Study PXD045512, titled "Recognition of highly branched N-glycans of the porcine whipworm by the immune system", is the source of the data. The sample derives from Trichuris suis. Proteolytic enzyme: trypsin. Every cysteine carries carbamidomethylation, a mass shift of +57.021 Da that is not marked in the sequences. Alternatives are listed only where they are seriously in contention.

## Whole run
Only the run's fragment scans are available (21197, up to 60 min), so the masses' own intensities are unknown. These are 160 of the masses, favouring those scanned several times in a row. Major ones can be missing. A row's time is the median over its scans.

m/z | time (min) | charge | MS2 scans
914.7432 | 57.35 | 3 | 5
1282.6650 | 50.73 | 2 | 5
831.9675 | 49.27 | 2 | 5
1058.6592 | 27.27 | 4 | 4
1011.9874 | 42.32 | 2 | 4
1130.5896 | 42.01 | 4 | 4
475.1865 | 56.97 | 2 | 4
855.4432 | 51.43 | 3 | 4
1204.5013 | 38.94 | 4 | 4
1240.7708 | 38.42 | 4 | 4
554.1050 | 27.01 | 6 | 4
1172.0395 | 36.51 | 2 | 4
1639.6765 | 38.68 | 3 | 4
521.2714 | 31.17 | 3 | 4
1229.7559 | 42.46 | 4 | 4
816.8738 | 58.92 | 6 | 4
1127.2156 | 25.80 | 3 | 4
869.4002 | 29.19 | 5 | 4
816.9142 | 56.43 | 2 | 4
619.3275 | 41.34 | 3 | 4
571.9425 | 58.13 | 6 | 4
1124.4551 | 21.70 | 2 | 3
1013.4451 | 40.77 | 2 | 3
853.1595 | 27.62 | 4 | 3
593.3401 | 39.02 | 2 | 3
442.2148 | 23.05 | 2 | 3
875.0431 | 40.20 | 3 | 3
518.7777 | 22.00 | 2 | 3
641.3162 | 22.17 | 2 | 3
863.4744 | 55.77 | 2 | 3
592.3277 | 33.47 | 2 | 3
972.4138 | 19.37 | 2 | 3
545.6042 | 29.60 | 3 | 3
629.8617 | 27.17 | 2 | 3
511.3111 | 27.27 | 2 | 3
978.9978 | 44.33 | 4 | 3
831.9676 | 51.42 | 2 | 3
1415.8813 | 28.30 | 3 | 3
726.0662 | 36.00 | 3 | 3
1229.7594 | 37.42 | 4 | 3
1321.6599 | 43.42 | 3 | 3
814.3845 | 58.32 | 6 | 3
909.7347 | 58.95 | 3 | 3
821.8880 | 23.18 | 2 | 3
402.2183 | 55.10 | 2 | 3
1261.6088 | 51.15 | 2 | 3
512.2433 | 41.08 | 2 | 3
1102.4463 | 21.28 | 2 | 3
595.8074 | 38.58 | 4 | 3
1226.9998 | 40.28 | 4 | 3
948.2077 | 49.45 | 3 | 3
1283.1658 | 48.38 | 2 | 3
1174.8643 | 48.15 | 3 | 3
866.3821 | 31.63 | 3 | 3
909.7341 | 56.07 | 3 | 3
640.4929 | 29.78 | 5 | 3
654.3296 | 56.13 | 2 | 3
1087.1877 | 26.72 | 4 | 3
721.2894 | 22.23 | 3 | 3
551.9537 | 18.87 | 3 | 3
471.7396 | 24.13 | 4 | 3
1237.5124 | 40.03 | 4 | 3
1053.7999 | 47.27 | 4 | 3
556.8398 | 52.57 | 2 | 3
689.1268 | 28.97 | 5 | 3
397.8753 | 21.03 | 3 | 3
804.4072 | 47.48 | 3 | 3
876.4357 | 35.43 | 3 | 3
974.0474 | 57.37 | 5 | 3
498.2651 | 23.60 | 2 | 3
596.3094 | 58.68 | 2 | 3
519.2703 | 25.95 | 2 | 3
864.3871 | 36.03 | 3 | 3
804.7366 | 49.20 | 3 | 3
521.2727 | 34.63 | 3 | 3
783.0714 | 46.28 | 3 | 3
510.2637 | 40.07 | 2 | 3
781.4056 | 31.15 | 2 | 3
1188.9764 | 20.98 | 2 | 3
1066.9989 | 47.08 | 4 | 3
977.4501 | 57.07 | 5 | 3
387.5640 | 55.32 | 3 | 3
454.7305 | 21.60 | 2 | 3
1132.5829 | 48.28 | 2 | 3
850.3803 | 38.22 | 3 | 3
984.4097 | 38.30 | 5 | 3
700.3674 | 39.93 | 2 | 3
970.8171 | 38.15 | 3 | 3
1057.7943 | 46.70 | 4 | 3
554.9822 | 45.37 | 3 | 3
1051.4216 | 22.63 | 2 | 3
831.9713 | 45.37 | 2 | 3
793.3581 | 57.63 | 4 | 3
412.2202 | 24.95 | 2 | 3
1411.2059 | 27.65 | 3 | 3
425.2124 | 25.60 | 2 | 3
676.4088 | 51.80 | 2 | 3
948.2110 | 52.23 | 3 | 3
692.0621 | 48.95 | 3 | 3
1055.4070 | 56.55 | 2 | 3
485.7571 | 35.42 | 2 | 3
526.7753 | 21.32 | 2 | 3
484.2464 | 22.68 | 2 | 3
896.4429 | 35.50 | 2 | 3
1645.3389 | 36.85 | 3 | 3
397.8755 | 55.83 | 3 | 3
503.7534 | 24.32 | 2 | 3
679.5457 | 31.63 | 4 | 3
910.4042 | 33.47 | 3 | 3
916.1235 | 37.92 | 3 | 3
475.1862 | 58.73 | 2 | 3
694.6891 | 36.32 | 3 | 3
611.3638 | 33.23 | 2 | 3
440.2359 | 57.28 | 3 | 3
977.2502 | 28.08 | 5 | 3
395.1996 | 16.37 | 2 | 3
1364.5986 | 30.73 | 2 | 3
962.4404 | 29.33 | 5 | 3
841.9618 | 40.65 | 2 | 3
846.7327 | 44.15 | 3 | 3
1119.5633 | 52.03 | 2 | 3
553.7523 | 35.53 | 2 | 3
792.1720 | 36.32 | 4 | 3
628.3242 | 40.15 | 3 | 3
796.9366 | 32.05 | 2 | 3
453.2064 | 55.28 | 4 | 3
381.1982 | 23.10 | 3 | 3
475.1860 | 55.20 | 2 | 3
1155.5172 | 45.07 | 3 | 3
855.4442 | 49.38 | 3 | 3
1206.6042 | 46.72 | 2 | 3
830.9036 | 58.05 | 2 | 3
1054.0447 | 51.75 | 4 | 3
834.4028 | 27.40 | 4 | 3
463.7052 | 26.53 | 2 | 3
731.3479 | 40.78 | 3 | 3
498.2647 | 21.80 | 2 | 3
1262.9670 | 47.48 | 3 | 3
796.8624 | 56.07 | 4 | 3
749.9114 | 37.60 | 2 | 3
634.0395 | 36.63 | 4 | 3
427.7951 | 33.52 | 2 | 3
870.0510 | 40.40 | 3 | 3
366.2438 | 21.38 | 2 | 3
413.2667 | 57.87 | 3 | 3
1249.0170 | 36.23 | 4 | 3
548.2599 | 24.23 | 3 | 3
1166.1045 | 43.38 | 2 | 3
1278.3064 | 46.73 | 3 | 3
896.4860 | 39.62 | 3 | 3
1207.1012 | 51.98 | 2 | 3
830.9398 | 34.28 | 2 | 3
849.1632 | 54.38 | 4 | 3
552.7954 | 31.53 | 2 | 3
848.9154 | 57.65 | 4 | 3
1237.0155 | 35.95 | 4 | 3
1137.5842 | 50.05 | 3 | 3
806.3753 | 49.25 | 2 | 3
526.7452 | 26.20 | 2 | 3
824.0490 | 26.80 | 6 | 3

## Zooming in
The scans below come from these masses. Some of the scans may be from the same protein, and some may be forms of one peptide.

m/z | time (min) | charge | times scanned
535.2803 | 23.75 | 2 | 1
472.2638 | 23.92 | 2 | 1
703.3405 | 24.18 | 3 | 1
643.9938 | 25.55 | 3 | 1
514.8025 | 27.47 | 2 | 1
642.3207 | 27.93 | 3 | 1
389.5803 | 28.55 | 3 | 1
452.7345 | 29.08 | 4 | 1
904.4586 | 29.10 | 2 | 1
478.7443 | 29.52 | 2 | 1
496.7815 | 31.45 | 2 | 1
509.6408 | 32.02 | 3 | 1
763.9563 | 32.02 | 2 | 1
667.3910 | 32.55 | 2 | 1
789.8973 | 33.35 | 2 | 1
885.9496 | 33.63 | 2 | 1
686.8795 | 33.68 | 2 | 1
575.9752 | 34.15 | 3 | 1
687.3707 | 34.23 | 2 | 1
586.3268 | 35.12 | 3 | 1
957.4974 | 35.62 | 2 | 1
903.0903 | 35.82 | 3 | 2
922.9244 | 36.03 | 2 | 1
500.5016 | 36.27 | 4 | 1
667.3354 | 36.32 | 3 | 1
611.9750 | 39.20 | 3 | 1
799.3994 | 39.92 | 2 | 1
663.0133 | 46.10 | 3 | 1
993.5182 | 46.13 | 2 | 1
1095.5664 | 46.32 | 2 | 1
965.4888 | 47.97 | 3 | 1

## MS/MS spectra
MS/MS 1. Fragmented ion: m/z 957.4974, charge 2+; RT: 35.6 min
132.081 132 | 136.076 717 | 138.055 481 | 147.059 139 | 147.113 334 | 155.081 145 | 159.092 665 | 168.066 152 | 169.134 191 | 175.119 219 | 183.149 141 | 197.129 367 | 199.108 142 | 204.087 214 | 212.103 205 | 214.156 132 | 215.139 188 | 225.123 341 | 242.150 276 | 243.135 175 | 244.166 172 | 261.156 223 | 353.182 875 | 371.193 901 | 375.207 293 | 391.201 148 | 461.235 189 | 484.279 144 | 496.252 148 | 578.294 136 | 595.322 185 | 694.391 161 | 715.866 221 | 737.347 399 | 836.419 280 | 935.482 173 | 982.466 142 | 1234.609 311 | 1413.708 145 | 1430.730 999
Matches:
1. ELQLPVGNQVVFEAENK [probable, 90%]
Protein: Insulin-degrading enzyme (M513_00656, A0A085MMI4)
Labelled peaks: 147.11: y1 | 169.13: int(PV-CO) | 197.13: int(PV) | 214.16: int(LQ-CO) | 215.14: a2 | 225.12: b2-H2O | 242.15: int(LQ) | 243.14: b2 | 261.16: y2 | 353.18: b3-H2O | 371.19: b3 | 461.24: y4 | 484.28: b4 | 496.25: int(PVGNQ) | 595.32: int(PVGNQV) | 715.87: y13(2+) | 737.35: y6 | 836.42: y7 | 935.48: y8 | 1234.61: y11 | 1413.71: y13-NH3 | 1430.73: y13

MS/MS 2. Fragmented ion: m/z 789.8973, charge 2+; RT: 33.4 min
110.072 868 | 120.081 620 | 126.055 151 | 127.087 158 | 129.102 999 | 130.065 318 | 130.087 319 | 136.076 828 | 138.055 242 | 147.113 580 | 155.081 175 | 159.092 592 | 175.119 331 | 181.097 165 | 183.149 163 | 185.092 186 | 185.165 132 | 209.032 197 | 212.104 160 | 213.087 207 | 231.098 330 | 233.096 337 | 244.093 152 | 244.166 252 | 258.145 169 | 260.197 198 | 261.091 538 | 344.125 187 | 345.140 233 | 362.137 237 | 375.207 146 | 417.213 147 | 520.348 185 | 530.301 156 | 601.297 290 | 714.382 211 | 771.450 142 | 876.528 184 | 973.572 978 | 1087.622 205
Matches:
1. METENPSPTAFILK isolated at M+1 [confident, 99%]
Protein: BTB domain-containing protein (M514_01308, A0A085NS36)
Labelled peaks: 120.08: F immonium | 129.10: y1-H2O | 130.09: y1-NH3 | 147.11: y1 | 233.10: a2 | 260.20: y2 | 261.09: b2 | 344.13: b3-H2O | 345.14: int(TEN) | 362.14: b3 | 417.21: int(PTAF) | 520.35: y4 | 530.30: int(PTAFI) | 601.30: int(PSPTAF) | 876.53: y8 | 973.57: y9 | 1087.62: y10

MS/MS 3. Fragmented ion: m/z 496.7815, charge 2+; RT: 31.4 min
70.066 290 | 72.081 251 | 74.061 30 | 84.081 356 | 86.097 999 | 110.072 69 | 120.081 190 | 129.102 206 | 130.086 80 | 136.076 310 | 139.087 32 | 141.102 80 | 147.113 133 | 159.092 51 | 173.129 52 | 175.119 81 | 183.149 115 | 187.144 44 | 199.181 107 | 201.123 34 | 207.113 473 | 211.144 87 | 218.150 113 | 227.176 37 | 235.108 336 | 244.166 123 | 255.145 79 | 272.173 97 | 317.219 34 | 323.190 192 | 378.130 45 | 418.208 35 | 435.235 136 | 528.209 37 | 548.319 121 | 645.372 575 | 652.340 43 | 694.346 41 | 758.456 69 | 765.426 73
Matches:
1. AYLPLYPR [confident, 99%]
Protein: Insulin-degrading enzyme (M513_00656, A0A085MMI4)
Labelled peaks: 70.07: P immonium | 86.10: L/I immonium | 136.08: Y immonium | 175.12: y1 | 183.15: int(LP-CO) | 207.11: a2 | 211.14: int(LP) | 235.11: b2 | 255.15: y2-NH3 | 272.17: y2 | 323.19: y5(2+) | 418.21: y3-NH3 | 435.24: y3 | 548.32: y4 | 645.37: y5 | 758.46: y6

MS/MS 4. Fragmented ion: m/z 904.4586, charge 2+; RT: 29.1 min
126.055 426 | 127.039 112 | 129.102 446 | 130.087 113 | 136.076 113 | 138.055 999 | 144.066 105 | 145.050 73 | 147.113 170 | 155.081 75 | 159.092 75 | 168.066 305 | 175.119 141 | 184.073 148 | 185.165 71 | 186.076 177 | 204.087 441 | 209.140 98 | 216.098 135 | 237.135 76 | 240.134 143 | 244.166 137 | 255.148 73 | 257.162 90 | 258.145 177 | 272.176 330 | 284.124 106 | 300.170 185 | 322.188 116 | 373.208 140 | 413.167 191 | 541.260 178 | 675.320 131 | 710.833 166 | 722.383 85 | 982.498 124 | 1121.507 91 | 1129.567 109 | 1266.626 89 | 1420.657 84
Matches:
1. WIIEHFHEQEALQK [confident, 99%]
Protein: BTB domain-containing protein (M514_01308, A0A085NS36)
Labelled peaks: 129.10: y1-H2O | 130.09: y1-NH3 | 147.11: y1 | 159.09: W immonium | 257.16: y2-H2O | 258.15: y2-NH3 | 272.18: a2 | 300.17: b2 | 675.32: b10(2+) | 710.83: b11(2+) | 982.50: y8 | 1129.57: y9 | 1266.63: y10 | 1420.66: b11

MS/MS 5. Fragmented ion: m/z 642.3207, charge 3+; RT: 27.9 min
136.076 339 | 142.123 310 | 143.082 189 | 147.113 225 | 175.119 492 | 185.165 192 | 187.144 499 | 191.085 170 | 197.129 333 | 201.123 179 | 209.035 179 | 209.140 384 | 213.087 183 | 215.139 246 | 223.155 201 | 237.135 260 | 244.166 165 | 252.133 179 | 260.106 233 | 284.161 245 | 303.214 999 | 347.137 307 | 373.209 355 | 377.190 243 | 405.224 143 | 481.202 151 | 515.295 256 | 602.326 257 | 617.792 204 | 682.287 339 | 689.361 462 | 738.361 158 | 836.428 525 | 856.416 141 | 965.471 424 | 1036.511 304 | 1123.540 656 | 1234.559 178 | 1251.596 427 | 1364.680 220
Matches:
1. LTSMQIQSAEFSSPDKR [confident, 99%]
Protein: BTB domain-containing protein (M514_01308, A0A085NS36)
Labelled peaks: 175.12: y1 | 187.14: a2 | 197.13: b2-H2O | 213.09: int(PD) | 215.14: b2 | 260.11: int(MQ) | 284.16: b3-H2O | 303.21: y2 | 347.14: int(SMQ) | 515.30: y4 | 602.33: y5 | 617.79: y11-NH3(2+) | 689.36: y6 | 738.36: y13-NH3(2+) | 836.43: y7 | 965.47: y8 | 1036.51: y9 | 1123.54: y10 | 1251.60: y11 | 1364.68: y12

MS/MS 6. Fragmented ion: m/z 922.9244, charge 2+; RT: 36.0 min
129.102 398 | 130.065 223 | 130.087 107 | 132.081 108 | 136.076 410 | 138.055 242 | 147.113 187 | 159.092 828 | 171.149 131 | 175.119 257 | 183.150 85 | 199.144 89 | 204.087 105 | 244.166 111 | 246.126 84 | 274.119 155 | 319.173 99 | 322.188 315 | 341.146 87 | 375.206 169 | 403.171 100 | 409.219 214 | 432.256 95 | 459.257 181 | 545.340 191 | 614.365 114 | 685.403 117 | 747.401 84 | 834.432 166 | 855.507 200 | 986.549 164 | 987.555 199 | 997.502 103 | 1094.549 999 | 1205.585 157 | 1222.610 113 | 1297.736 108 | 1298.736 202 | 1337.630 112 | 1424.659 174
Matches:
1. FSWSDQPYSSDILGSR [confident, 99%]
Protein: Insulin-degrading enzyme (M513_00656, A0A085MMI4)
Labelled peaks: 136.08: Y immonium | 159.09: W immonium | 175.12: y1 | 246.13: int(SW-CO) | 274.12: int(SW) | 319.17: y3 | 341.15: int(DQP) | 403.17: b3-H2O | 432.26: y4 | 545.34: y5 | 747.40: y7 | 834.43: y8 | 997.50: y9 | 1094.55: y10 | 1205.59: y11-NH3 | 1222.61: y11 | 1337.63: y12 | 1424.66: y13

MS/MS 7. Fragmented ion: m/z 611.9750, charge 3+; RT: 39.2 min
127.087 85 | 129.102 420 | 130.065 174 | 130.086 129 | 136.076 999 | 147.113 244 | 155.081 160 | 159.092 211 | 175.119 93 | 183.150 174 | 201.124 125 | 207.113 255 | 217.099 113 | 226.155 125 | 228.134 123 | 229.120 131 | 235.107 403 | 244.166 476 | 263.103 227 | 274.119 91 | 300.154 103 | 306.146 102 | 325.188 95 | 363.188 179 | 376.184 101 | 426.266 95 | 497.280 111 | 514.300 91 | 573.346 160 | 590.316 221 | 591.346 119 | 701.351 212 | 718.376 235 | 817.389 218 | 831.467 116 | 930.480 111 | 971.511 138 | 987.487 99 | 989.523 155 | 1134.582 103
Matches:
1. FDIAYAYGTLQNLSEK isolated at M+1 [confident, 99%]
Protein: BTB domain-containing protein (M514_01308, A0A085NS36)
Labelled peaks: 129.10: y1-H2O | 130.09: y1-NH3 | 136.08: Y immonium | 147.11: y1 | 201.12: int(LS) | 228.13: int(NL) | 229.12: int(DI) | 235.11: a2 | 263.10: b2 | 300.15: int(DIA) | 306.15: int(AYA) | 363.19: y3 | 376.18: b3 | 590.32: y5 | 701.35: y6-NH3 | 718.38: y6 | 831.47: y7 | 971.51: y9-H2O | 989.52: y9 | 1134.58: y10-H2O

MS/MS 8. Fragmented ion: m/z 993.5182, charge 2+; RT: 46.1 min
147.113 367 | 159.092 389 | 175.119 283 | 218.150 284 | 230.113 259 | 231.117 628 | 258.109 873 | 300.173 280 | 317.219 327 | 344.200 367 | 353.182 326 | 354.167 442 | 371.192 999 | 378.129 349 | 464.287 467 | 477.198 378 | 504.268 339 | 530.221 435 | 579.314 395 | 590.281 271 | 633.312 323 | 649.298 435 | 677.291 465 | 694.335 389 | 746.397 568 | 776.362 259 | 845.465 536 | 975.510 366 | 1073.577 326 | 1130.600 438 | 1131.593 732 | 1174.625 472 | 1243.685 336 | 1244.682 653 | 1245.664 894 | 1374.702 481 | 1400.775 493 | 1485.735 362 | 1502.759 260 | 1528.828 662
Matches:
1. QELLQEATDIVLEDLEK [confident, 99%]
Protein: Insulin-degrading enzyme (M513_00656, A0A085MMI4)
Labelled peaks: 147.11: y1 | 230.11: a2 | 258.11: b2 | 353.18: b3-H2O | 354.17: b3-NH3 | 371.19: b3 | 504.27: y4 | 633.31: y5 | 746.40: y6 | 845.47: y7 | 1073.58: y9 | 1174.63: y10 | 1245.66: y11 | 1374.70: y12 | 1485.74: y13-NH3 | 1502.76: y13

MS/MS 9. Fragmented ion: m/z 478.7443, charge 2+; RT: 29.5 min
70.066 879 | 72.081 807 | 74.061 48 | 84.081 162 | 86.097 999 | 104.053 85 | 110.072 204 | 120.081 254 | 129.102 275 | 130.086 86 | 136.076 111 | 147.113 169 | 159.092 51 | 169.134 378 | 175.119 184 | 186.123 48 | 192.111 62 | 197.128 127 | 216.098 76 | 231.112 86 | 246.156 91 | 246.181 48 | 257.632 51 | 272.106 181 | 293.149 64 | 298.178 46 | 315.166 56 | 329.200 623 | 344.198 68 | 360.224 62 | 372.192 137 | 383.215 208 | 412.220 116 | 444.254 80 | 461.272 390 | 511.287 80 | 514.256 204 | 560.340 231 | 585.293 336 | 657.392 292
Matches:
1. [Gln->pyro-Glu]-QFIAMHAR [confident, 99%]
Protein: Insulin-degrading enzyme (M513_00656, A0A085MMI4)
Labelled peaks: 86.10: L/I immonium | 104.05: M immonium | 110.07: H immonium | 120.08: F immonium | 175.12: y1 | 231.11: a2 | 246.16: y2 | 257.63: y4(2+) | 293.15: y5(2+) | 344.20: a3 | 372.19: b3 | 383.22: y3 | 514.26: y4 | 585.29: y5

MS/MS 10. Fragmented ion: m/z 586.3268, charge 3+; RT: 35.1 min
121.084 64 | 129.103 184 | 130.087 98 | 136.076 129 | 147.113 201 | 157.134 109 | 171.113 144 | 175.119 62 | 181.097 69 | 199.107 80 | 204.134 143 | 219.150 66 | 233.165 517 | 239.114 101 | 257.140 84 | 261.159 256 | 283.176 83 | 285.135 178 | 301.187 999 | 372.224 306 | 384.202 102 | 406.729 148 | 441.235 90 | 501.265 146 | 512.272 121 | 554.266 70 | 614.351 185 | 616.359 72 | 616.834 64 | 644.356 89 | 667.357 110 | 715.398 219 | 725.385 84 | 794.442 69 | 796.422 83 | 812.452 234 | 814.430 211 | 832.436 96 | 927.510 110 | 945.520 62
Matches:
1. LFVFHTSLPTLEAPGK [confident, 99%]
Protein: Sec23/Sec24 trunk domain protein (M514_00113, A0A085NU33)
Labelled peaks: 129.10: y1-H2O | 130.09: y1-NH3 | 147.11: y1 | 171.11: int(PT-CO) | 181.10: int(PT-H2O) | 199.11: int(PT) | 204.13: y2 | 233.17: a2 | 239.11: int(HT) | 257.14: int(FH-CO) | 261.16: b2 | 283.18: y3-H2O | 285.14: int(FH) | 301.19: y3 | 372.22: y4 | 384.20: int(VFH) | 406.73: y8(2+) | 441.24: int(PTLE) | 501.27: y5 | 512.27: int(PTLEA) | 614.35: y6 | 616.36: a5 | 616.83: y12-H2O(2+) | 644.36: b5 | 715.40: y7 | 794.44: y8-H2O | 812.45: y8 | 814.43: b7-H2O | 832.44: b7 | 927.51: b8-H2O | 945.52: b8

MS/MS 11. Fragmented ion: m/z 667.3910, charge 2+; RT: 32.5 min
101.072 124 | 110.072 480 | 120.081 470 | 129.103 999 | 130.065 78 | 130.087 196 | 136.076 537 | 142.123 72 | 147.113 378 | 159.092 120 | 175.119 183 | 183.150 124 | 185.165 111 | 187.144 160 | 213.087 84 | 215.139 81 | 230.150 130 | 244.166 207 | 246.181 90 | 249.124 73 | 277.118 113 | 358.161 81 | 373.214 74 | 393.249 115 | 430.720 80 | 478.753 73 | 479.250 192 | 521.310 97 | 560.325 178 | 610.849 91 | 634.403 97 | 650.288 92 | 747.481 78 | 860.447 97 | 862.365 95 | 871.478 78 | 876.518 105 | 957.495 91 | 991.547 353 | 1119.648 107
Matches:
1. ITKDELLQFVK [confident, 99%]
Protein: Insulin-degrading enzyme (M513_00656, A0A085MMI4)
Labelled peaks: 101.07: Q immonium | 120.08: F immonium | 129.10: y1-H2O | 130.09: y1-NH3 | 147.11: y1 | 187.14: a2 | 215.14: b2 | 246.18: y2 | 358.16: int(DEL) | 393.25: y3 | 521.31: y4 | 560.33: y9(2+) | 610.85: y10(2+) | 747.48: y6 | 876.52: y7 | 991.55: y8 | 1119.65: y9

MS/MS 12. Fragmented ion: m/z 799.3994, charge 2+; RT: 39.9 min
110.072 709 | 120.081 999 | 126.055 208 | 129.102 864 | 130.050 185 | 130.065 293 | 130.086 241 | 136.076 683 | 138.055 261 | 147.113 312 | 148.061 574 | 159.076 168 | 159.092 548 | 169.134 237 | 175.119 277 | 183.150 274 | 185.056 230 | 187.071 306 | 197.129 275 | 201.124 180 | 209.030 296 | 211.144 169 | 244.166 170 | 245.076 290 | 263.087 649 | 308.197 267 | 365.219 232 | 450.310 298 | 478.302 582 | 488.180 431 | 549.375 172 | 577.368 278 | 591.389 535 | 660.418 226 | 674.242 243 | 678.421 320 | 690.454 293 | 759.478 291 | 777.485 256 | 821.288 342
Matches:
1. VPPIGILSPSGMDADE [probable, 90%]
Protein: Insulin-degrading enzyme (M513_00656, A0A085MMI4)
Labelled peaks: 130.05: y1-H2O | 148.06: y1 | 169.13: a2 | 197.13: b2 | 245.08: y2-H2O | 263.09: y2 | 308.20: int(PPI) | 365.22: int(PPIG) | 478.30: int(PPIGI) | 488.18: int(PSGMD) | 549.38: a6 | 577.37: b6 | 591.39: int(PPIGIL) | 690.45: b7 | 759.48: b8-H2O | 777.49: b8 | 821.29: y8

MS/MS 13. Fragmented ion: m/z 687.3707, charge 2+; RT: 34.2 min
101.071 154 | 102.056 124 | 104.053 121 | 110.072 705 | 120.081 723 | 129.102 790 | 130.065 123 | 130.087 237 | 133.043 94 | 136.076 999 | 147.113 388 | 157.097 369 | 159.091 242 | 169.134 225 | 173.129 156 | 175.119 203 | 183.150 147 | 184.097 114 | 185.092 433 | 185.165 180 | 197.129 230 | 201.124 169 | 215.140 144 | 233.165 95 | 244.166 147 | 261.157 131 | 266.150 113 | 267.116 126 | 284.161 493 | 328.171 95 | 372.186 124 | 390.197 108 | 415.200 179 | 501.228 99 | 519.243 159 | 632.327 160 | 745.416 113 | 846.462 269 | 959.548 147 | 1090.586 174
Matches:
1. SPVMITLIEQ[Deamidated]NK [probable, 90%]
2. SPVMITLIEQN[Deamidated]K [unlikely, 5%]
The site of the modification is ambiguous.
Protein: BTB domain-containing protein (M514_01308, A0A085NS36)
Labelled peaks for the leading candidate: 102.06: E immonium | 104.05: M immonium | 129.10: y1-H2O | 130.09: y1-NH3 | 147.11: y1 | 157.10: a2 | 185.09: b2 | 261.16: y2 | 266.15: b3-H2O | 284.16: b3 | 328.17: int(PVM) | 372.19: y3-H2O | 390.20: y3 | 415.20: b4 | 501.23: y4-H2O | 519.24: y4 | 632.33: y5 | 745.42: y6 | 846.46: y7 | 959.55: y8 | 1090.59: y9

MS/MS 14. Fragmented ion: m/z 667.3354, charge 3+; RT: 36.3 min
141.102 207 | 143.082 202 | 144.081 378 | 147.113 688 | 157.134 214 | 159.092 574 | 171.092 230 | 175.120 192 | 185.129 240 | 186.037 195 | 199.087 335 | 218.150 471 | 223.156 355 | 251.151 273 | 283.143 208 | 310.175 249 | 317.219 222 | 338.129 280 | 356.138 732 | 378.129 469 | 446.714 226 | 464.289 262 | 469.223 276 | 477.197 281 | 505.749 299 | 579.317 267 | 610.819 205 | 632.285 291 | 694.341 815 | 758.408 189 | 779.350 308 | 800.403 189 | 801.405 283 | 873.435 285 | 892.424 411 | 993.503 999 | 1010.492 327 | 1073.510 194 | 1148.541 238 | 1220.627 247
Matches:
1. SMHIYFPIHDLTSFYK isolated at M+1 [confident, 99%]
Protein: Insulin-degrading enzyme (M513_00656, A0A085MMI4)
Labelled peaks: 147.11: y1 | 310.18: y2 | 338.13: b3-H2O | 356.14: b3 | 469.22: b4 | 505.75: y8(2+) | 610.82: y10(2+) | 632.29: b5 | 758.41: y6 | 779.35: b6 | 873.44: y7 | 1010.49: y8 | 1220.63: y10

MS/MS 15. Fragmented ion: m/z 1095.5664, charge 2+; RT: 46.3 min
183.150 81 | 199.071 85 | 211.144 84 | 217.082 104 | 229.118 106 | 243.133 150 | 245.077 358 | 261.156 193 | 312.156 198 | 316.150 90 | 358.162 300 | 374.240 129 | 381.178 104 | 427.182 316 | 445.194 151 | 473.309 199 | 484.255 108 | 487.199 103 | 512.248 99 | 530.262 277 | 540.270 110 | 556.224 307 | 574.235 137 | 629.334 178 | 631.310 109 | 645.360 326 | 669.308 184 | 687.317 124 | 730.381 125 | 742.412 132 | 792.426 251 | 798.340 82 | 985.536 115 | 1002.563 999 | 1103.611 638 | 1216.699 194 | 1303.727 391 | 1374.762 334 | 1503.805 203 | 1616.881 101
Matches:
1. ESLDELEASITPLFGDVLNK [confident, 99%]
Protein: Insulin-degrading enzyme (M513_00656, A0A085MMI4)
Labelled peaks: 183.15: int(PL-CO) | 199.07: b2-H2O | 211.14: int(PL) | 217.08: b2 | 229.12: int(LD) | 243.13: int(EL) | 245.08: int(DE) | 261.16: y2 | 312.16: b3-H2O | 316.15: int(SLD) | 358.16: int(LDE) | 374.24: y3 | 427.18: b4-H2O | 445.19: b4 | 473.31: y4 | 530.26: int(PLFGD) | 556.22: b5-H2O | 574.24: b5 | 629.33: int(PLFGDV) | 645.36: y6 | 669.31: b6-H2O | 687.32: b6 | 792.43: y7 | 985.54: y9-NH3 | 1002.56: y9 | 1103.61: y10 | 1216.70: y11 | 1303.73: y12 | 1374.76: y13 | 1503.81: y14 | 1616.88: y15

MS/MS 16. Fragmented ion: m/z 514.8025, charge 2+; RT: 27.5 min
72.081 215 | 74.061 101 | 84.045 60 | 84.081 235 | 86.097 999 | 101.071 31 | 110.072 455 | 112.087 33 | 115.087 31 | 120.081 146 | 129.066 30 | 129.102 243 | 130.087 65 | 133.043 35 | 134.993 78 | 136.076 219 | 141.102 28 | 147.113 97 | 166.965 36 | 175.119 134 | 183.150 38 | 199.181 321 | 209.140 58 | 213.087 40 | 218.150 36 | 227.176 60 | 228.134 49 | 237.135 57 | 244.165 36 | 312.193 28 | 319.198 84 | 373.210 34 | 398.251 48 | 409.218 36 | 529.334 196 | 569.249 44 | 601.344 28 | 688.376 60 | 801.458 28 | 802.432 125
Matches:
1. LLSADPITAK [confident, 99%]
Protein: AP complex subunit beta (M514_08835, A0A085NJ56)
Labelled peaks: 74.06: T immonium | 84.08: K-NH3 immonium | 86.10: L/I immonium | 129.10: y1-H2O | 130.09: y1-NH3 | 147.11: y1 | 199.18: a2 | 213.09: int(DP) | 218.15: y2 | 227.18: b2 | 312.19: int(PIT) | 319.20: y3 | 529.33: y5 | 802.43: y8

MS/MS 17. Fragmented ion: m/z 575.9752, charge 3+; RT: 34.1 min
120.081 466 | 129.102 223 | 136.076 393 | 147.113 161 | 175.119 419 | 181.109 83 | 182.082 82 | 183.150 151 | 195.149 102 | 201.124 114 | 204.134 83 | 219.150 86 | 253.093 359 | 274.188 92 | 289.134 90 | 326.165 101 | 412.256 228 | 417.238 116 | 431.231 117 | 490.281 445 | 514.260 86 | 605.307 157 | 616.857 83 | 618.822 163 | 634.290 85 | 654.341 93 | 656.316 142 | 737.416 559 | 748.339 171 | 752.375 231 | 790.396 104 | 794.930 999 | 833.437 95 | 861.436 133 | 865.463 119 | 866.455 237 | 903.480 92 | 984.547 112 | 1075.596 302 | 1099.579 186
Matches:
1. HDLERPIIFDAIMR [confident, 99%]
Protein: Sec23/Sec24 trunk domain protein (M514_00113, A0A085NU33)
Labelled peaks: 120.08: F immonium | 175.12: y1 | 253.09: b2 | 289.13: y2-NH3 | 326.17: b5(2+) | 431.23: b7(2+) | 490.28: y4 | 514.26: int(DLER) | 605.31: y5 | 618.82: b10(2+) | 634.29: b5-NH3 | 654.34: b11(2+) | 737.42: y12(2+) | 752.38: y6 | 794.93: y13(2+) | 865.46: y7 | 1075.60: y9

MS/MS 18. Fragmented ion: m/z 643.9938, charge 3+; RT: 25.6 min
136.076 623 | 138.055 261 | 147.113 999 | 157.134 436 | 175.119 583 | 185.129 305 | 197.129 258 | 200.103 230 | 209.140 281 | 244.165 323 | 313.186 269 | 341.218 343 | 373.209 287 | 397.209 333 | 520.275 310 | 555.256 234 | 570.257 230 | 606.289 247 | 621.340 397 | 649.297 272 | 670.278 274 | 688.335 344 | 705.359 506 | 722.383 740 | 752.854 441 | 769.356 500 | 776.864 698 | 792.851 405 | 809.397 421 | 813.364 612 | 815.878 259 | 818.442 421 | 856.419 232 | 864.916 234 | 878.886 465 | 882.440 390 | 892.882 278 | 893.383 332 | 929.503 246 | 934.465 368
Matches:
1. LAQLESSLARPDHDYSK [probable, 90%]
Protein: Insulin-degrading enzyme (M513_00656, A0A085MMI4)
Labelled peaks: 136.08: Y immonium | 147.11: y1 | 157.13: a2 | 185.13: b2 | 313.19: b3 | 397.21: y3 | 649.30: y5 | 688.34: y12(2+) | 752.85: y13(2+) | 809.40: y14(2+) | 864.92: y15-NH3(2+)
Probable co-eluting peptide: YDKLVDNFM[Oxidation]K (2+, m/z 644.82): 520.28: b4 | 555.26: y4 | 769.36: y6 | 882.44: y7

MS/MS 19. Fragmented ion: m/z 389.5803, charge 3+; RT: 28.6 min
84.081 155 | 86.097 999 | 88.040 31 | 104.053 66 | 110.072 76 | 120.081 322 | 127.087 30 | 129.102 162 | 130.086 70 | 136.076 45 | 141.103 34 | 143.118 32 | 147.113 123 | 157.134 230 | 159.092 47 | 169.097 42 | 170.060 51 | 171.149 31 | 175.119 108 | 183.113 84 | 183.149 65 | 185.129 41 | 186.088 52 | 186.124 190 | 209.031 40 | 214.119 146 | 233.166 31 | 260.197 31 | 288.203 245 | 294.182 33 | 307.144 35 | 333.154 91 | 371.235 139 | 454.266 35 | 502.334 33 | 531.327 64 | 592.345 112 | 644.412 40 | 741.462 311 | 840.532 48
Matches:
1. INVVPIKDLR [confident, 99%]
Protein: Insulin-degrading enzyme (M513_00656, A0A085MMI4)
Labelled peaks: 84.08: K-NH3 immonium | 86.10: L/I immonium | 88.04: D immonium | 175.12: y1 | 186.12: int(NV-CO) | 214.12: int(NV) | 288.20: y2 | 371.24: y6(2+) | 454.27: int(PIKD) | 531.33: y4 | 644.41: y5 | 741.46: y6 | 840.53: y7

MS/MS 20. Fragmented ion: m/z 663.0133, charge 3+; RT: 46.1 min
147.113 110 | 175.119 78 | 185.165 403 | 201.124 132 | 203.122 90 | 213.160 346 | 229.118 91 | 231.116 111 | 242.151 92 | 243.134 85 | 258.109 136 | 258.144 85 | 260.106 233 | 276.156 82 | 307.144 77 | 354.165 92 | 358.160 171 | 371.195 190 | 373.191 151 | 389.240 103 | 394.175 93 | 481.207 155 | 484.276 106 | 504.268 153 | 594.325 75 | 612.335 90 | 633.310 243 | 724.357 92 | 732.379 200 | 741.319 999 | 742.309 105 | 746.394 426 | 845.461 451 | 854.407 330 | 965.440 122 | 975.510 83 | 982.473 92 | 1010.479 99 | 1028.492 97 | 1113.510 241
Matches:
1. QELLQEATDIVLEDLEK isolated at M+1 [confident, 99%]
Protein: Insulin-degrading enzyme (M513_00656, A0A085MMI4)
Labelled peaks: 147.11: y1 | 258.11: b2 | 258.14: y2-H2O | 276.16: y2 | 354.17: b3-NH3 | 358.16: int(LED) | 371.20: b3 | 389.24: y3 | 484.28: b4 | 504.27: y4 | 594.33: b5-H2O | 612.34: b5 | 633.31: y5 | 724.36: b6-NH3 | 746.39: y6 | 845.46: y7 | 1010.48: b9-H2O | 1028.49: b9

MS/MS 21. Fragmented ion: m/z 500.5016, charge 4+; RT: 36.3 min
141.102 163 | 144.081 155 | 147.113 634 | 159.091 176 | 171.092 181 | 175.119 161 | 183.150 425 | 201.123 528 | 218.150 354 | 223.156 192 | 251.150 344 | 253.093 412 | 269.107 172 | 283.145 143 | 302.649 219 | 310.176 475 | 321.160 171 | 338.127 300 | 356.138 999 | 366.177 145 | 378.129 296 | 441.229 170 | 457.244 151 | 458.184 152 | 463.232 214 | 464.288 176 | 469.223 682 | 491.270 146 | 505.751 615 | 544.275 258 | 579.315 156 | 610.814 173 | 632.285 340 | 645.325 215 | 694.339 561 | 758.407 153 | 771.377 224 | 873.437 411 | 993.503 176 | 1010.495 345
Matches:
1. SMHIYFPIHDLTSFYK [confident, 99%]
Protein: Insulin-degrading enzyme (M513_00656, A0A085MMI4)
Labelled peaks: 147.11: y1 | 223.16: int(HI-CO) | 251.15: int(HI) | 253.09: int(HD) | 269.11: int(MH) | 310.18: y2 | 338.13: b3-H2O | 356.14: b3 | 366.18: int(IHD) | 441.23: a4 | 457.24: y3 | 463.23: int(PIHD) | 469.22: b4 | 505.75: y8(2+) | 544.28: y4 | 610.81: y10(2+) | 632.29: b5 | 645.33: y5 | 758.41: y6 | 873.44: y7 | 1010.50: y8

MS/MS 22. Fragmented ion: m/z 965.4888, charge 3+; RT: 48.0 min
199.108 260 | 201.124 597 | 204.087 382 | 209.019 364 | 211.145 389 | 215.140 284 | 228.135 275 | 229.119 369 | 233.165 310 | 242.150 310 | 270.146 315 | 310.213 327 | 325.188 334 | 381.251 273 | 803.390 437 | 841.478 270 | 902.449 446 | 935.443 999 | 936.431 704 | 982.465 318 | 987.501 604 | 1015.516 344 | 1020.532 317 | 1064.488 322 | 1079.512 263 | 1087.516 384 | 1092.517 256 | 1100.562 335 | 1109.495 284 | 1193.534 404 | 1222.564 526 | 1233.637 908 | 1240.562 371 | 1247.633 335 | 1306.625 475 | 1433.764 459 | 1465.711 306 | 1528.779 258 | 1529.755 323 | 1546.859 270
Matches:
1. TRENMLLELFVQIIQ[Deamidated]EPCFDQLR isolated at M+1 [likely, 65%]
Protein: Insulin-degrading enzyme (M513_00656, A0A085MMI4), if the peptide is right
Labelled peaks: 935.44: y7 | 987.50: b8 | 1064.49: y8 | 1100.56: b9 | 1193.53: y9 | 1247.63: b10 | 1306.63: y10 | 1529.76: y12-H2O

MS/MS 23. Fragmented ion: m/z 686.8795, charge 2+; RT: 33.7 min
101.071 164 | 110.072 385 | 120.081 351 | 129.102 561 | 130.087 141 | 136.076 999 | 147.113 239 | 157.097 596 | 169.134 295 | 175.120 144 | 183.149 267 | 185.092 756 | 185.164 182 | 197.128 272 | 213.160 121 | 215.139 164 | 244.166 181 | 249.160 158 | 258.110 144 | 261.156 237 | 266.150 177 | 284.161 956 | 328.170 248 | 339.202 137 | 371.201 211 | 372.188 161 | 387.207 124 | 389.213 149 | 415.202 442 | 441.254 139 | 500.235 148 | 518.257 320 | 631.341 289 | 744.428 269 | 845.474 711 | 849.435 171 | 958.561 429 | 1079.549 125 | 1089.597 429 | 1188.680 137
Against scan 13, the neutral mass is about 0.98 Da lighter. Shared peaks include scan 13's b2, b3, b4, y1 and y2. Moved by the same mass: scan 13's y3 to 389.21, y4 to 518.26, y5 to 631.34, y6 to 744.43, y7 to 845.47.
Matches:
1. SPVMITLIEQNK [confident, 99%]
Protein: BTB domain-containing protein (M514_01308, A0A085NS36)
Labelled peaks: 101.07: Q immonium | 129.10: y1-H2O | 130.09: y1-NH3 | 147.11: y1 | 157.10: a2 | 169.13: int(PV-CO) | 185.09: b2 | 197.13: int(PV) | 215.14: int(IT) | 258.11: int(EQ) | 261.16: y2 | 266.15: b3-H2O | 284.16: b3 | 328.17: int(PVM) | 372.19: y3-NH3 | 387.21: a4 | 389.21: y3 | 415.20: b4 | 441.25: int(PVMI) | 518.26: y4 | 631.34: y5 | 744.43: y6 | 845.47: y7 | 958.56: y8 | 1089.60: y9

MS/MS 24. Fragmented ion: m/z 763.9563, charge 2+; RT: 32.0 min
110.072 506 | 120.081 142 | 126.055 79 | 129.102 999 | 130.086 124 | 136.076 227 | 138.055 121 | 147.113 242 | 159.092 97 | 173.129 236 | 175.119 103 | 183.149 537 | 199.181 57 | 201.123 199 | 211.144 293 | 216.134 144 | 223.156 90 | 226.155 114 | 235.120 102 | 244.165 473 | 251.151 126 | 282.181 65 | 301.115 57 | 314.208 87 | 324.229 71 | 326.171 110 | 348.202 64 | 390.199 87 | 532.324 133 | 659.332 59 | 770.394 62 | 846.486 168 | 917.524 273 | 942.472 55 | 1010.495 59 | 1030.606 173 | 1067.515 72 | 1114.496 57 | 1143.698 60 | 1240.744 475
Matches:
1. ASKPLLASQVPLFR [confident, 99%]
Protein: Insulin-degrading enzyme (M513_00656, A0A085MMI4)
Labelled peaks: 120.08: F immonium | 175.12: y1 | 324.23: int(PLL) | 532.32: y4 | 846.49: y7 | 917.52: y8 | 1030.61: y9 | 1143.70: y10 | 1240.74: y11

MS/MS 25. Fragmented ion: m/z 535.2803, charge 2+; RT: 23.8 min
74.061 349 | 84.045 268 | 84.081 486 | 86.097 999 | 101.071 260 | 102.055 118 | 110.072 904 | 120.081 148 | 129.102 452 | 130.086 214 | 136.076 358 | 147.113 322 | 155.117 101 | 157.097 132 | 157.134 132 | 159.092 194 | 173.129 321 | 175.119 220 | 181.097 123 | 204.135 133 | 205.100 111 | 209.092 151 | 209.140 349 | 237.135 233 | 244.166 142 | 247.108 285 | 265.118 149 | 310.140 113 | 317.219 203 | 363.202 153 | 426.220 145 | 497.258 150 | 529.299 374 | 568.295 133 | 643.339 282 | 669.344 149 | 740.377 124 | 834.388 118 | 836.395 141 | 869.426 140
Matches: no confident match
A peptide near this m/z would explain some peaks: EYQQAIEATAAGHGR (3+, m/z 534.59): 175.12: y1 | 426.22: y4 | 497.26: y5 | 568.30: y6 | 669.34: y7 | 740.38: y8 | 869.43: y9

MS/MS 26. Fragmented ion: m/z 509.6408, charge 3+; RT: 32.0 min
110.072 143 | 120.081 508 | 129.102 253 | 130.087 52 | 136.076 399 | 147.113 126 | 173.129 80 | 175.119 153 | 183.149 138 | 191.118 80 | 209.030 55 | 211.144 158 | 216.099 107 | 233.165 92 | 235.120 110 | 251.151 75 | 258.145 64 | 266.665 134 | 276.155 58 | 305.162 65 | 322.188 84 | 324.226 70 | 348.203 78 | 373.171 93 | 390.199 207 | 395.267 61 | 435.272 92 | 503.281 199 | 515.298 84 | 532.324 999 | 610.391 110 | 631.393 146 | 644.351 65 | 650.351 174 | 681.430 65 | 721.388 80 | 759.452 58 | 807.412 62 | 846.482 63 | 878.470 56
Same neutral mass as scan 24, at another charge and at about the same time. The peaks in common include scan 24's y1, y4 and y7.
Matches:
1. ASKPLLASQVPLFR [confident, 99%]
Protein: Insulin-degrading enzyme (M513_00656, A0A085MMI4)
Labelled peaks: 120.08: F immonium | 175.12: y1 | 183.15: int(PL-CO) | 211.14: int(PL) | 216.10: int(SQ) | 266.67: y4(2+) | 305.16: y2-NH3 | 322.19: y2 | 324.23: int(PLL) | 395.27: int(PLLA) | 435.27: y3 | 515.30: y4-NH3 | 532.32: y4 | 610.39: b6 | 631.39: y5 | 681.43: b7 | 759.45: y6 | 846.48: y7

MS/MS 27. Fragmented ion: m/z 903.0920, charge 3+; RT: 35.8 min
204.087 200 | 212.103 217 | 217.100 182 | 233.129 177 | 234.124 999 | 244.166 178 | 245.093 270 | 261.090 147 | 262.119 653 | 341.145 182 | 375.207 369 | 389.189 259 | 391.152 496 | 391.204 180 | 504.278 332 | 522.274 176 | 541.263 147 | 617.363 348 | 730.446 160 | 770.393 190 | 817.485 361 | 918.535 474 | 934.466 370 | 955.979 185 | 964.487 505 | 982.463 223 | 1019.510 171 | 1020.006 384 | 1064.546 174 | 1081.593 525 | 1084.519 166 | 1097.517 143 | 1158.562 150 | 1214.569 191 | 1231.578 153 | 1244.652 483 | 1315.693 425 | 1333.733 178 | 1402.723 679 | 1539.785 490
Matches:
1. NFEMEQPYQHSAYYTSLLLSER isolated at M+1 [confident, 99%]
Protein: Insulin-degrading enzyme (M513_00656, A0A085MMI4)
Labelled peaks: 234.12: a2 | 245.09: b2-NH3 | 261.09: int(EM) | 262.12: b2 | 504.28: y4 | 617.36: y5 | 730.45: y6 | 770.39: y13(2+) | 817.49: y7 | 918.54: y8 | 955.98: y16-NH3(2+) | 964.49: y16(2+) | 1019.51: y17-H2O(2+) | 1020.01: y17-NH3(2+) | 1081.59: y9 | 1084.52: y18-NH3(2+) | 1158.56: y19(2+) | 1214.57: y20-NH3(2+) | 1244.65: y10 | 1315.69: y11 | 1402.72: y12 | 1539.79: y13

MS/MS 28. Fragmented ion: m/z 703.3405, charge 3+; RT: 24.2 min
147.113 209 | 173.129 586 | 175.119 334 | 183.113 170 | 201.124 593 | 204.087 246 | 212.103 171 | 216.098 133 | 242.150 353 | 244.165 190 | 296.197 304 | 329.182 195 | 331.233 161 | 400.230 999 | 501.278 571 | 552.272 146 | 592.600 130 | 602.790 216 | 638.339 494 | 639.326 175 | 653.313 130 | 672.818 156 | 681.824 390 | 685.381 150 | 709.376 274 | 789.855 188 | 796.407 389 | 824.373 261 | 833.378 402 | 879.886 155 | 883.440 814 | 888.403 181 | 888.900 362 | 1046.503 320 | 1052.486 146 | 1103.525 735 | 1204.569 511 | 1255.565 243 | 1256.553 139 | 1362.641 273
Matches:
1. ISLQSSEGTTGYSSAHTPQR isolated at M+1 [confident, 98%]
Protein: BTB domain-containing protein (M514_01308, A0A085NS36)
Labelled peaks: 173.13: a2 | 175.12: y1 | 183.11: b2-H2O | 201.12: b2 | 216.10: int(QS) | 242.15: int(LQ) | 296.20: b3-H2O | 329.18: int(SLQ) | 400.23: y3 | 501.28: y4 | 552.27: y10(2+) | 602.79: y11(2+) | 638.34: y5 | 653.31: y12(2+) | 672.82: y13-H2O(2+) | 681.82: y13(2+) | 709.38: y6 | 789.86: y15(2+) | 796.41: y7 | 824.37: y16-H2O(2+) | 833.38: y16(2+) | 883.44: y8 | 888.40: y17-H2O(2+) | 888.90: y17-NH3(2+) | 1046.50: y9 | 1103.53: y10 | 1204.57: y11 | 1362.64: y13

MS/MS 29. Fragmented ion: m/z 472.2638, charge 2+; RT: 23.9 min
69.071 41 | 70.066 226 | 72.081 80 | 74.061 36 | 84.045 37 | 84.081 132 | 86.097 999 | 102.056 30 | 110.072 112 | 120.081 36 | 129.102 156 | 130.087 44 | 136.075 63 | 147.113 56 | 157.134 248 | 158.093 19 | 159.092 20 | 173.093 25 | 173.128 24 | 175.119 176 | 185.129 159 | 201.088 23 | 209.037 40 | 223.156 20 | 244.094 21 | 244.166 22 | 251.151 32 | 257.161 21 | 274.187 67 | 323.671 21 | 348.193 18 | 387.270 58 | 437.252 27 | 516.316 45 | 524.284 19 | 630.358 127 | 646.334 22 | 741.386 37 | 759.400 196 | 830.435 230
Matches:
1. IAENELVR [confident, 99%]
Protein: BTB domain-containing protein (M514_01308, A0A085NS36)
Labelled peaks: 72.08: V immonium | 84.05: E-H2O immonium | 86.10: L/I immonium | 102.06: E immonium | 157.13: a2 | 158.09: y1-NH3 | 173.09: int(AE-CO) | 175.12: y1 | 185.13: b2 | 201.09: int(AE) | 244.09: int(EN) | 257.16: y2-NH3 | 274.19: y2 | 387.27: y3 | 516.32: y4 | 630.36: y5 | 741.39: y6-H2O | 759.40: y6 | 830.44: y7

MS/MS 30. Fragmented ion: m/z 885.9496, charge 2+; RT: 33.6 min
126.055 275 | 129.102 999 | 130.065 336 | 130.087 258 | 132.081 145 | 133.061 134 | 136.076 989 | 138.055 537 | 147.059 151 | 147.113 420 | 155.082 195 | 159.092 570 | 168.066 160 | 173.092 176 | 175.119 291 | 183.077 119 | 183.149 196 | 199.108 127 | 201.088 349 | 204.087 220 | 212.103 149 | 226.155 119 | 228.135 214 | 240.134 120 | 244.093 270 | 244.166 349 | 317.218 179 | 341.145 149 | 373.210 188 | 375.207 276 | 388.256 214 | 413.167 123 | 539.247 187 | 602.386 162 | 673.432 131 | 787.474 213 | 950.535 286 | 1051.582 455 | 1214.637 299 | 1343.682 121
Matches:
1. EALNEYTYNATLAGLK [confident, 99%]
Protein: Insulin-degrading enzyme (M513_00656, A0A085MMI4)
Labelled peaks: 129.10: y1-H2O | 130.09: y1-NH3 | 136.08: Y immonium | 147.11: y1 | 173.09: a2 | 183.08: b2-H2O | 201.09: b2 | 228.14: int(LN) | 244.09: int(NE) | 317.22: y3 | 388.26: y4 | 539.25: b5-H2O | 602.39: y6 | 673.43: y7 | 787.47: y8 | 950.54: y9 | 1051.58: y10 | 1214.64: y11 | 1343.68: y12

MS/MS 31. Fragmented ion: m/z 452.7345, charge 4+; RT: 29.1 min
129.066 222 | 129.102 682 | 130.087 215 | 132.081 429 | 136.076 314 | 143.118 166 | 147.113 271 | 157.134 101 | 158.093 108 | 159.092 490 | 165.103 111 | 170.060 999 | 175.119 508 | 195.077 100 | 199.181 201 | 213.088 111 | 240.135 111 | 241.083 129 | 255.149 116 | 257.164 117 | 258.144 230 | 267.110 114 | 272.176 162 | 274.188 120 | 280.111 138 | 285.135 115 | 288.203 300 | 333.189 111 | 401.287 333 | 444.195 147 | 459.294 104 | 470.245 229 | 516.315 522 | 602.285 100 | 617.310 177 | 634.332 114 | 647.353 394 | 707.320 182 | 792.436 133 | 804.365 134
Matches:
1. WIIEHFHEQEALQK [possible, 60%]
Protein: BTB domain-containing protein (M514_01308, A0A085NS36), if the peptide is right
Labelled peaks: 129.10: y1-H2O | 130.09: y1-NH3 | 147.11: y1 | 159.09: W immonium | 258.14: y2-NH3 | 272.18: a2 | 459.29: y4 | 602.29: b9-NH3(2+)

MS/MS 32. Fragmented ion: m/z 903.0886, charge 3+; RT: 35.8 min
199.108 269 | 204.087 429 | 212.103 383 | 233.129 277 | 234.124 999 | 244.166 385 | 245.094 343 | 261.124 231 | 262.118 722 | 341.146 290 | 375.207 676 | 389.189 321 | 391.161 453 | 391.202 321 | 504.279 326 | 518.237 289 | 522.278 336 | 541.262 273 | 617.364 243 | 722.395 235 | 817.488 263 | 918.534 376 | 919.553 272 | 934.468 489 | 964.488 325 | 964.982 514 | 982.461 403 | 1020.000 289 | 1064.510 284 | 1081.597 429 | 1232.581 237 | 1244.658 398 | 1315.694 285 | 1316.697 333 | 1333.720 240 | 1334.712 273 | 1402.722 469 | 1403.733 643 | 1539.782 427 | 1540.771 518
Matches:
1. NFEMEQPYQHSAYYTSLLLSER isolated at M+1 [probable, 85%]
Protein: Insulin-degrading enzyme (M513_00656, A0A085MMI4)
Labelled peaks: 233.13: int(PY-CO) | 234.12: a2 | 245.09: b2-NH3 | 261.12: int(PY) | 262.12: b2 | 391.16: b3 | 504.28: y4 | 617.36: y5 | 817.49: y7 | 918.53: y8 | 964.49: y16(2+) | 964.98: y16(2+) M+1 | 1020.00: y17-NH3(2+) | 1081.60: y9 | 1244.66: y10 | 1315.69: y11 | 1316.70: y11 M+1 | 1402.72: y12 | 1403.73: y12 M+1 | 1539.78: y13

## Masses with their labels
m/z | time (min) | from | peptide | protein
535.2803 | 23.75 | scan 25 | unlabelled | -
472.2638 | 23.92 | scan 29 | IAENELVR | BTB domain-containing protein (A0A085NS36)
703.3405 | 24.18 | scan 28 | ISLQSSEGTTGYSSAHTPQR isolated at M+1 | BTB domain-containing protein (A0A085NS36)
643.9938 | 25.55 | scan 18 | LAQLESSLARPDHDYSK | Insulin-degrading enzyme (A0A085MMI4)
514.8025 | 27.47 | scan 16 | LLSADPITAK | AP complex subunit beta (A0A085NJ56)
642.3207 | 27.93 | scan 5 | LTSMQIQSAEFSSPDKR | BTB domain-containing protein (A0A085NS36)
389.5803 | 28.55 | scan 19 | INVVPIKDLR | Insulin-degrading enzyme (A0A085MMI4)
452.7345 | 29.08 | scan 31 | WIIEHFHEQEALQK (uncertain) | BTB domain-containing protein (A0A085NS36), if the peptide is right
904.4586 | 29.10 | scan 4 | WIIEHFHEQEALQK | BTB domain-containing protein (A0A085NS36)
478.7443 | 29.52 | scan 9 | [Gln->pyro-Glu]-QFIAMHAR | Insulin-degrading enzyme (A0A085MMI4)
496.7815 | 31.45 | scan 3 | AYLPLYPR | Insulin-degrading enzyme (A0A085MMI4)
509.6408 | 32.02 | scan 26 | ASKPLLASQVPLFR | Insulin-degrading enzyme (A0A085MMI4)
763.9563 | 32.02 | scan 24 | ASKPLLASQVPLFR | Insulin-degrading enzyme (A0A085MMI4)
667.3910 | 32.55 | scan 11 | ITKDELLQFVK | Insulin-degrading enzyme (A0A085MMI4)
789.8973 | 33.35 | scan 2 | METENPSPTAFILK isolated at M+1 | BTB domain-containing protein (A0A085NS36)
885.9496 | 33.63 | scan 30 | EALNEYTYNATLAGLK | Insulin-degrading enzyme (A0A085MMI4)
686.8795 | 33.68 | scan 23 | SPVMITLIEQNK | BTB domain-containing protein (A0A085NS36)
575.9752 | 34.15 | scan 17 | HDLERPIIFDAIMR | Sec23/Sec24 trunk domain protein (A0A085NU33)
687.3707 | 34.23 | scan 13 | SPVMITLIEQ[Deamidated]NK (site uncertain) | BTB domain-containing protein (A0A085NS36)
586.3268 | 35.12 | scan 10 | LFVFHTSLPTLEAPGK | Sec23/Sec24 trunk domain protein (A0A085NU33)
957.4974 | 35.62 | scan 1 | ELQLPVGNQVVFEAENK | Insulin-degrading enzyme (A0A085MMI4)
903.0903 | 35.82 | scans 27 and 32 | NFEMEQPYQHSAYYTSLLLSER isolated at M+1 | Insulin-degrading enzyme (A0A085MMI4)
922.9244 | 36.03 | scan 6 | FSWSDQPYSSDILGSR | Insulin-degrading enzyme (A0A085MMI4)
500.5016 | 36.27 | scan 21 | SMHIYFPIHDLTSFYK | Insulin-degrading enzyme (A0A085MMI4)
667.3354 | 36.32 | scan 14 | SMHIYFPIHDLTSFYK isolated at M+1 | Insulin-degrading enzyme (A0A085MMI4)
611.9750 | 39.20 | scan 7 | FDIAYAYGTLQNLSEK isolated at M+1 | BTB domain-containing protein (A0A085NS36)
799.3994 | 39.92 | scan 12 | VPPIGILSPSGMDADE | Insulin-degrading enzyme (A0A085MMI4)
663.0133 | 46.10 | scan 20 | QELLQEATDIVLEDLEK isolated at M+1 | Insulin-degrading enzyme (A0A085MMI4)
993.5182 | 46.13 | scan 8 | QELLQEATDIVLEDLEK | Insulin-degrading enzyme (A0A085MMI4)
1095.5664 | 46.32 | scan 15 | ESLDELEASITPLFGDVLNK | Insulin-degrading enzyme (A0A085MMI4)
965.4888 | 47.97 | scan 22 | TRENMLLELFVQIIQ[Deamidated]EPCFDQLR isolated at M+1 (uncertain) | Insulin-degrading enzyme (A0A085MMI4), if the peptide is right

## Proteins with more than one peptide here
- Scans 1, 3, 6, 8, 9, 11, 12, 14, 15, 18, 19, 20, 21, 24, 26, 27, 30 and 32: 14 peptides of Insulin-degrading enzyme (M513_00656, A0A085MMI4). These scans cover residues 204-220, 265-284, 289-330, 604-619, 674-695, 700-716, 756-786, 950-968, 1010-1017 and 1024-1039 of its 1039 residues. Scan 22 may belong here too.
- Scans 2, 4, 5, 7, 13, 23, 28 and 29: 7 peptides of BTB domain-containing protein (M514_01308, A0A085NS36). These scans cover residues 61-91, 96-115, 137-152, 249-260, 320-327 and 372-385 of its 391 residues. Scan 31 may belong here too.
- Scans 10 and 17: 2 peptides of Sec23/Sec24 trunk domain protein (M514_00113, A0A085NU33). These scans cover residues 693-708 and 795-808 of its 1143 residues.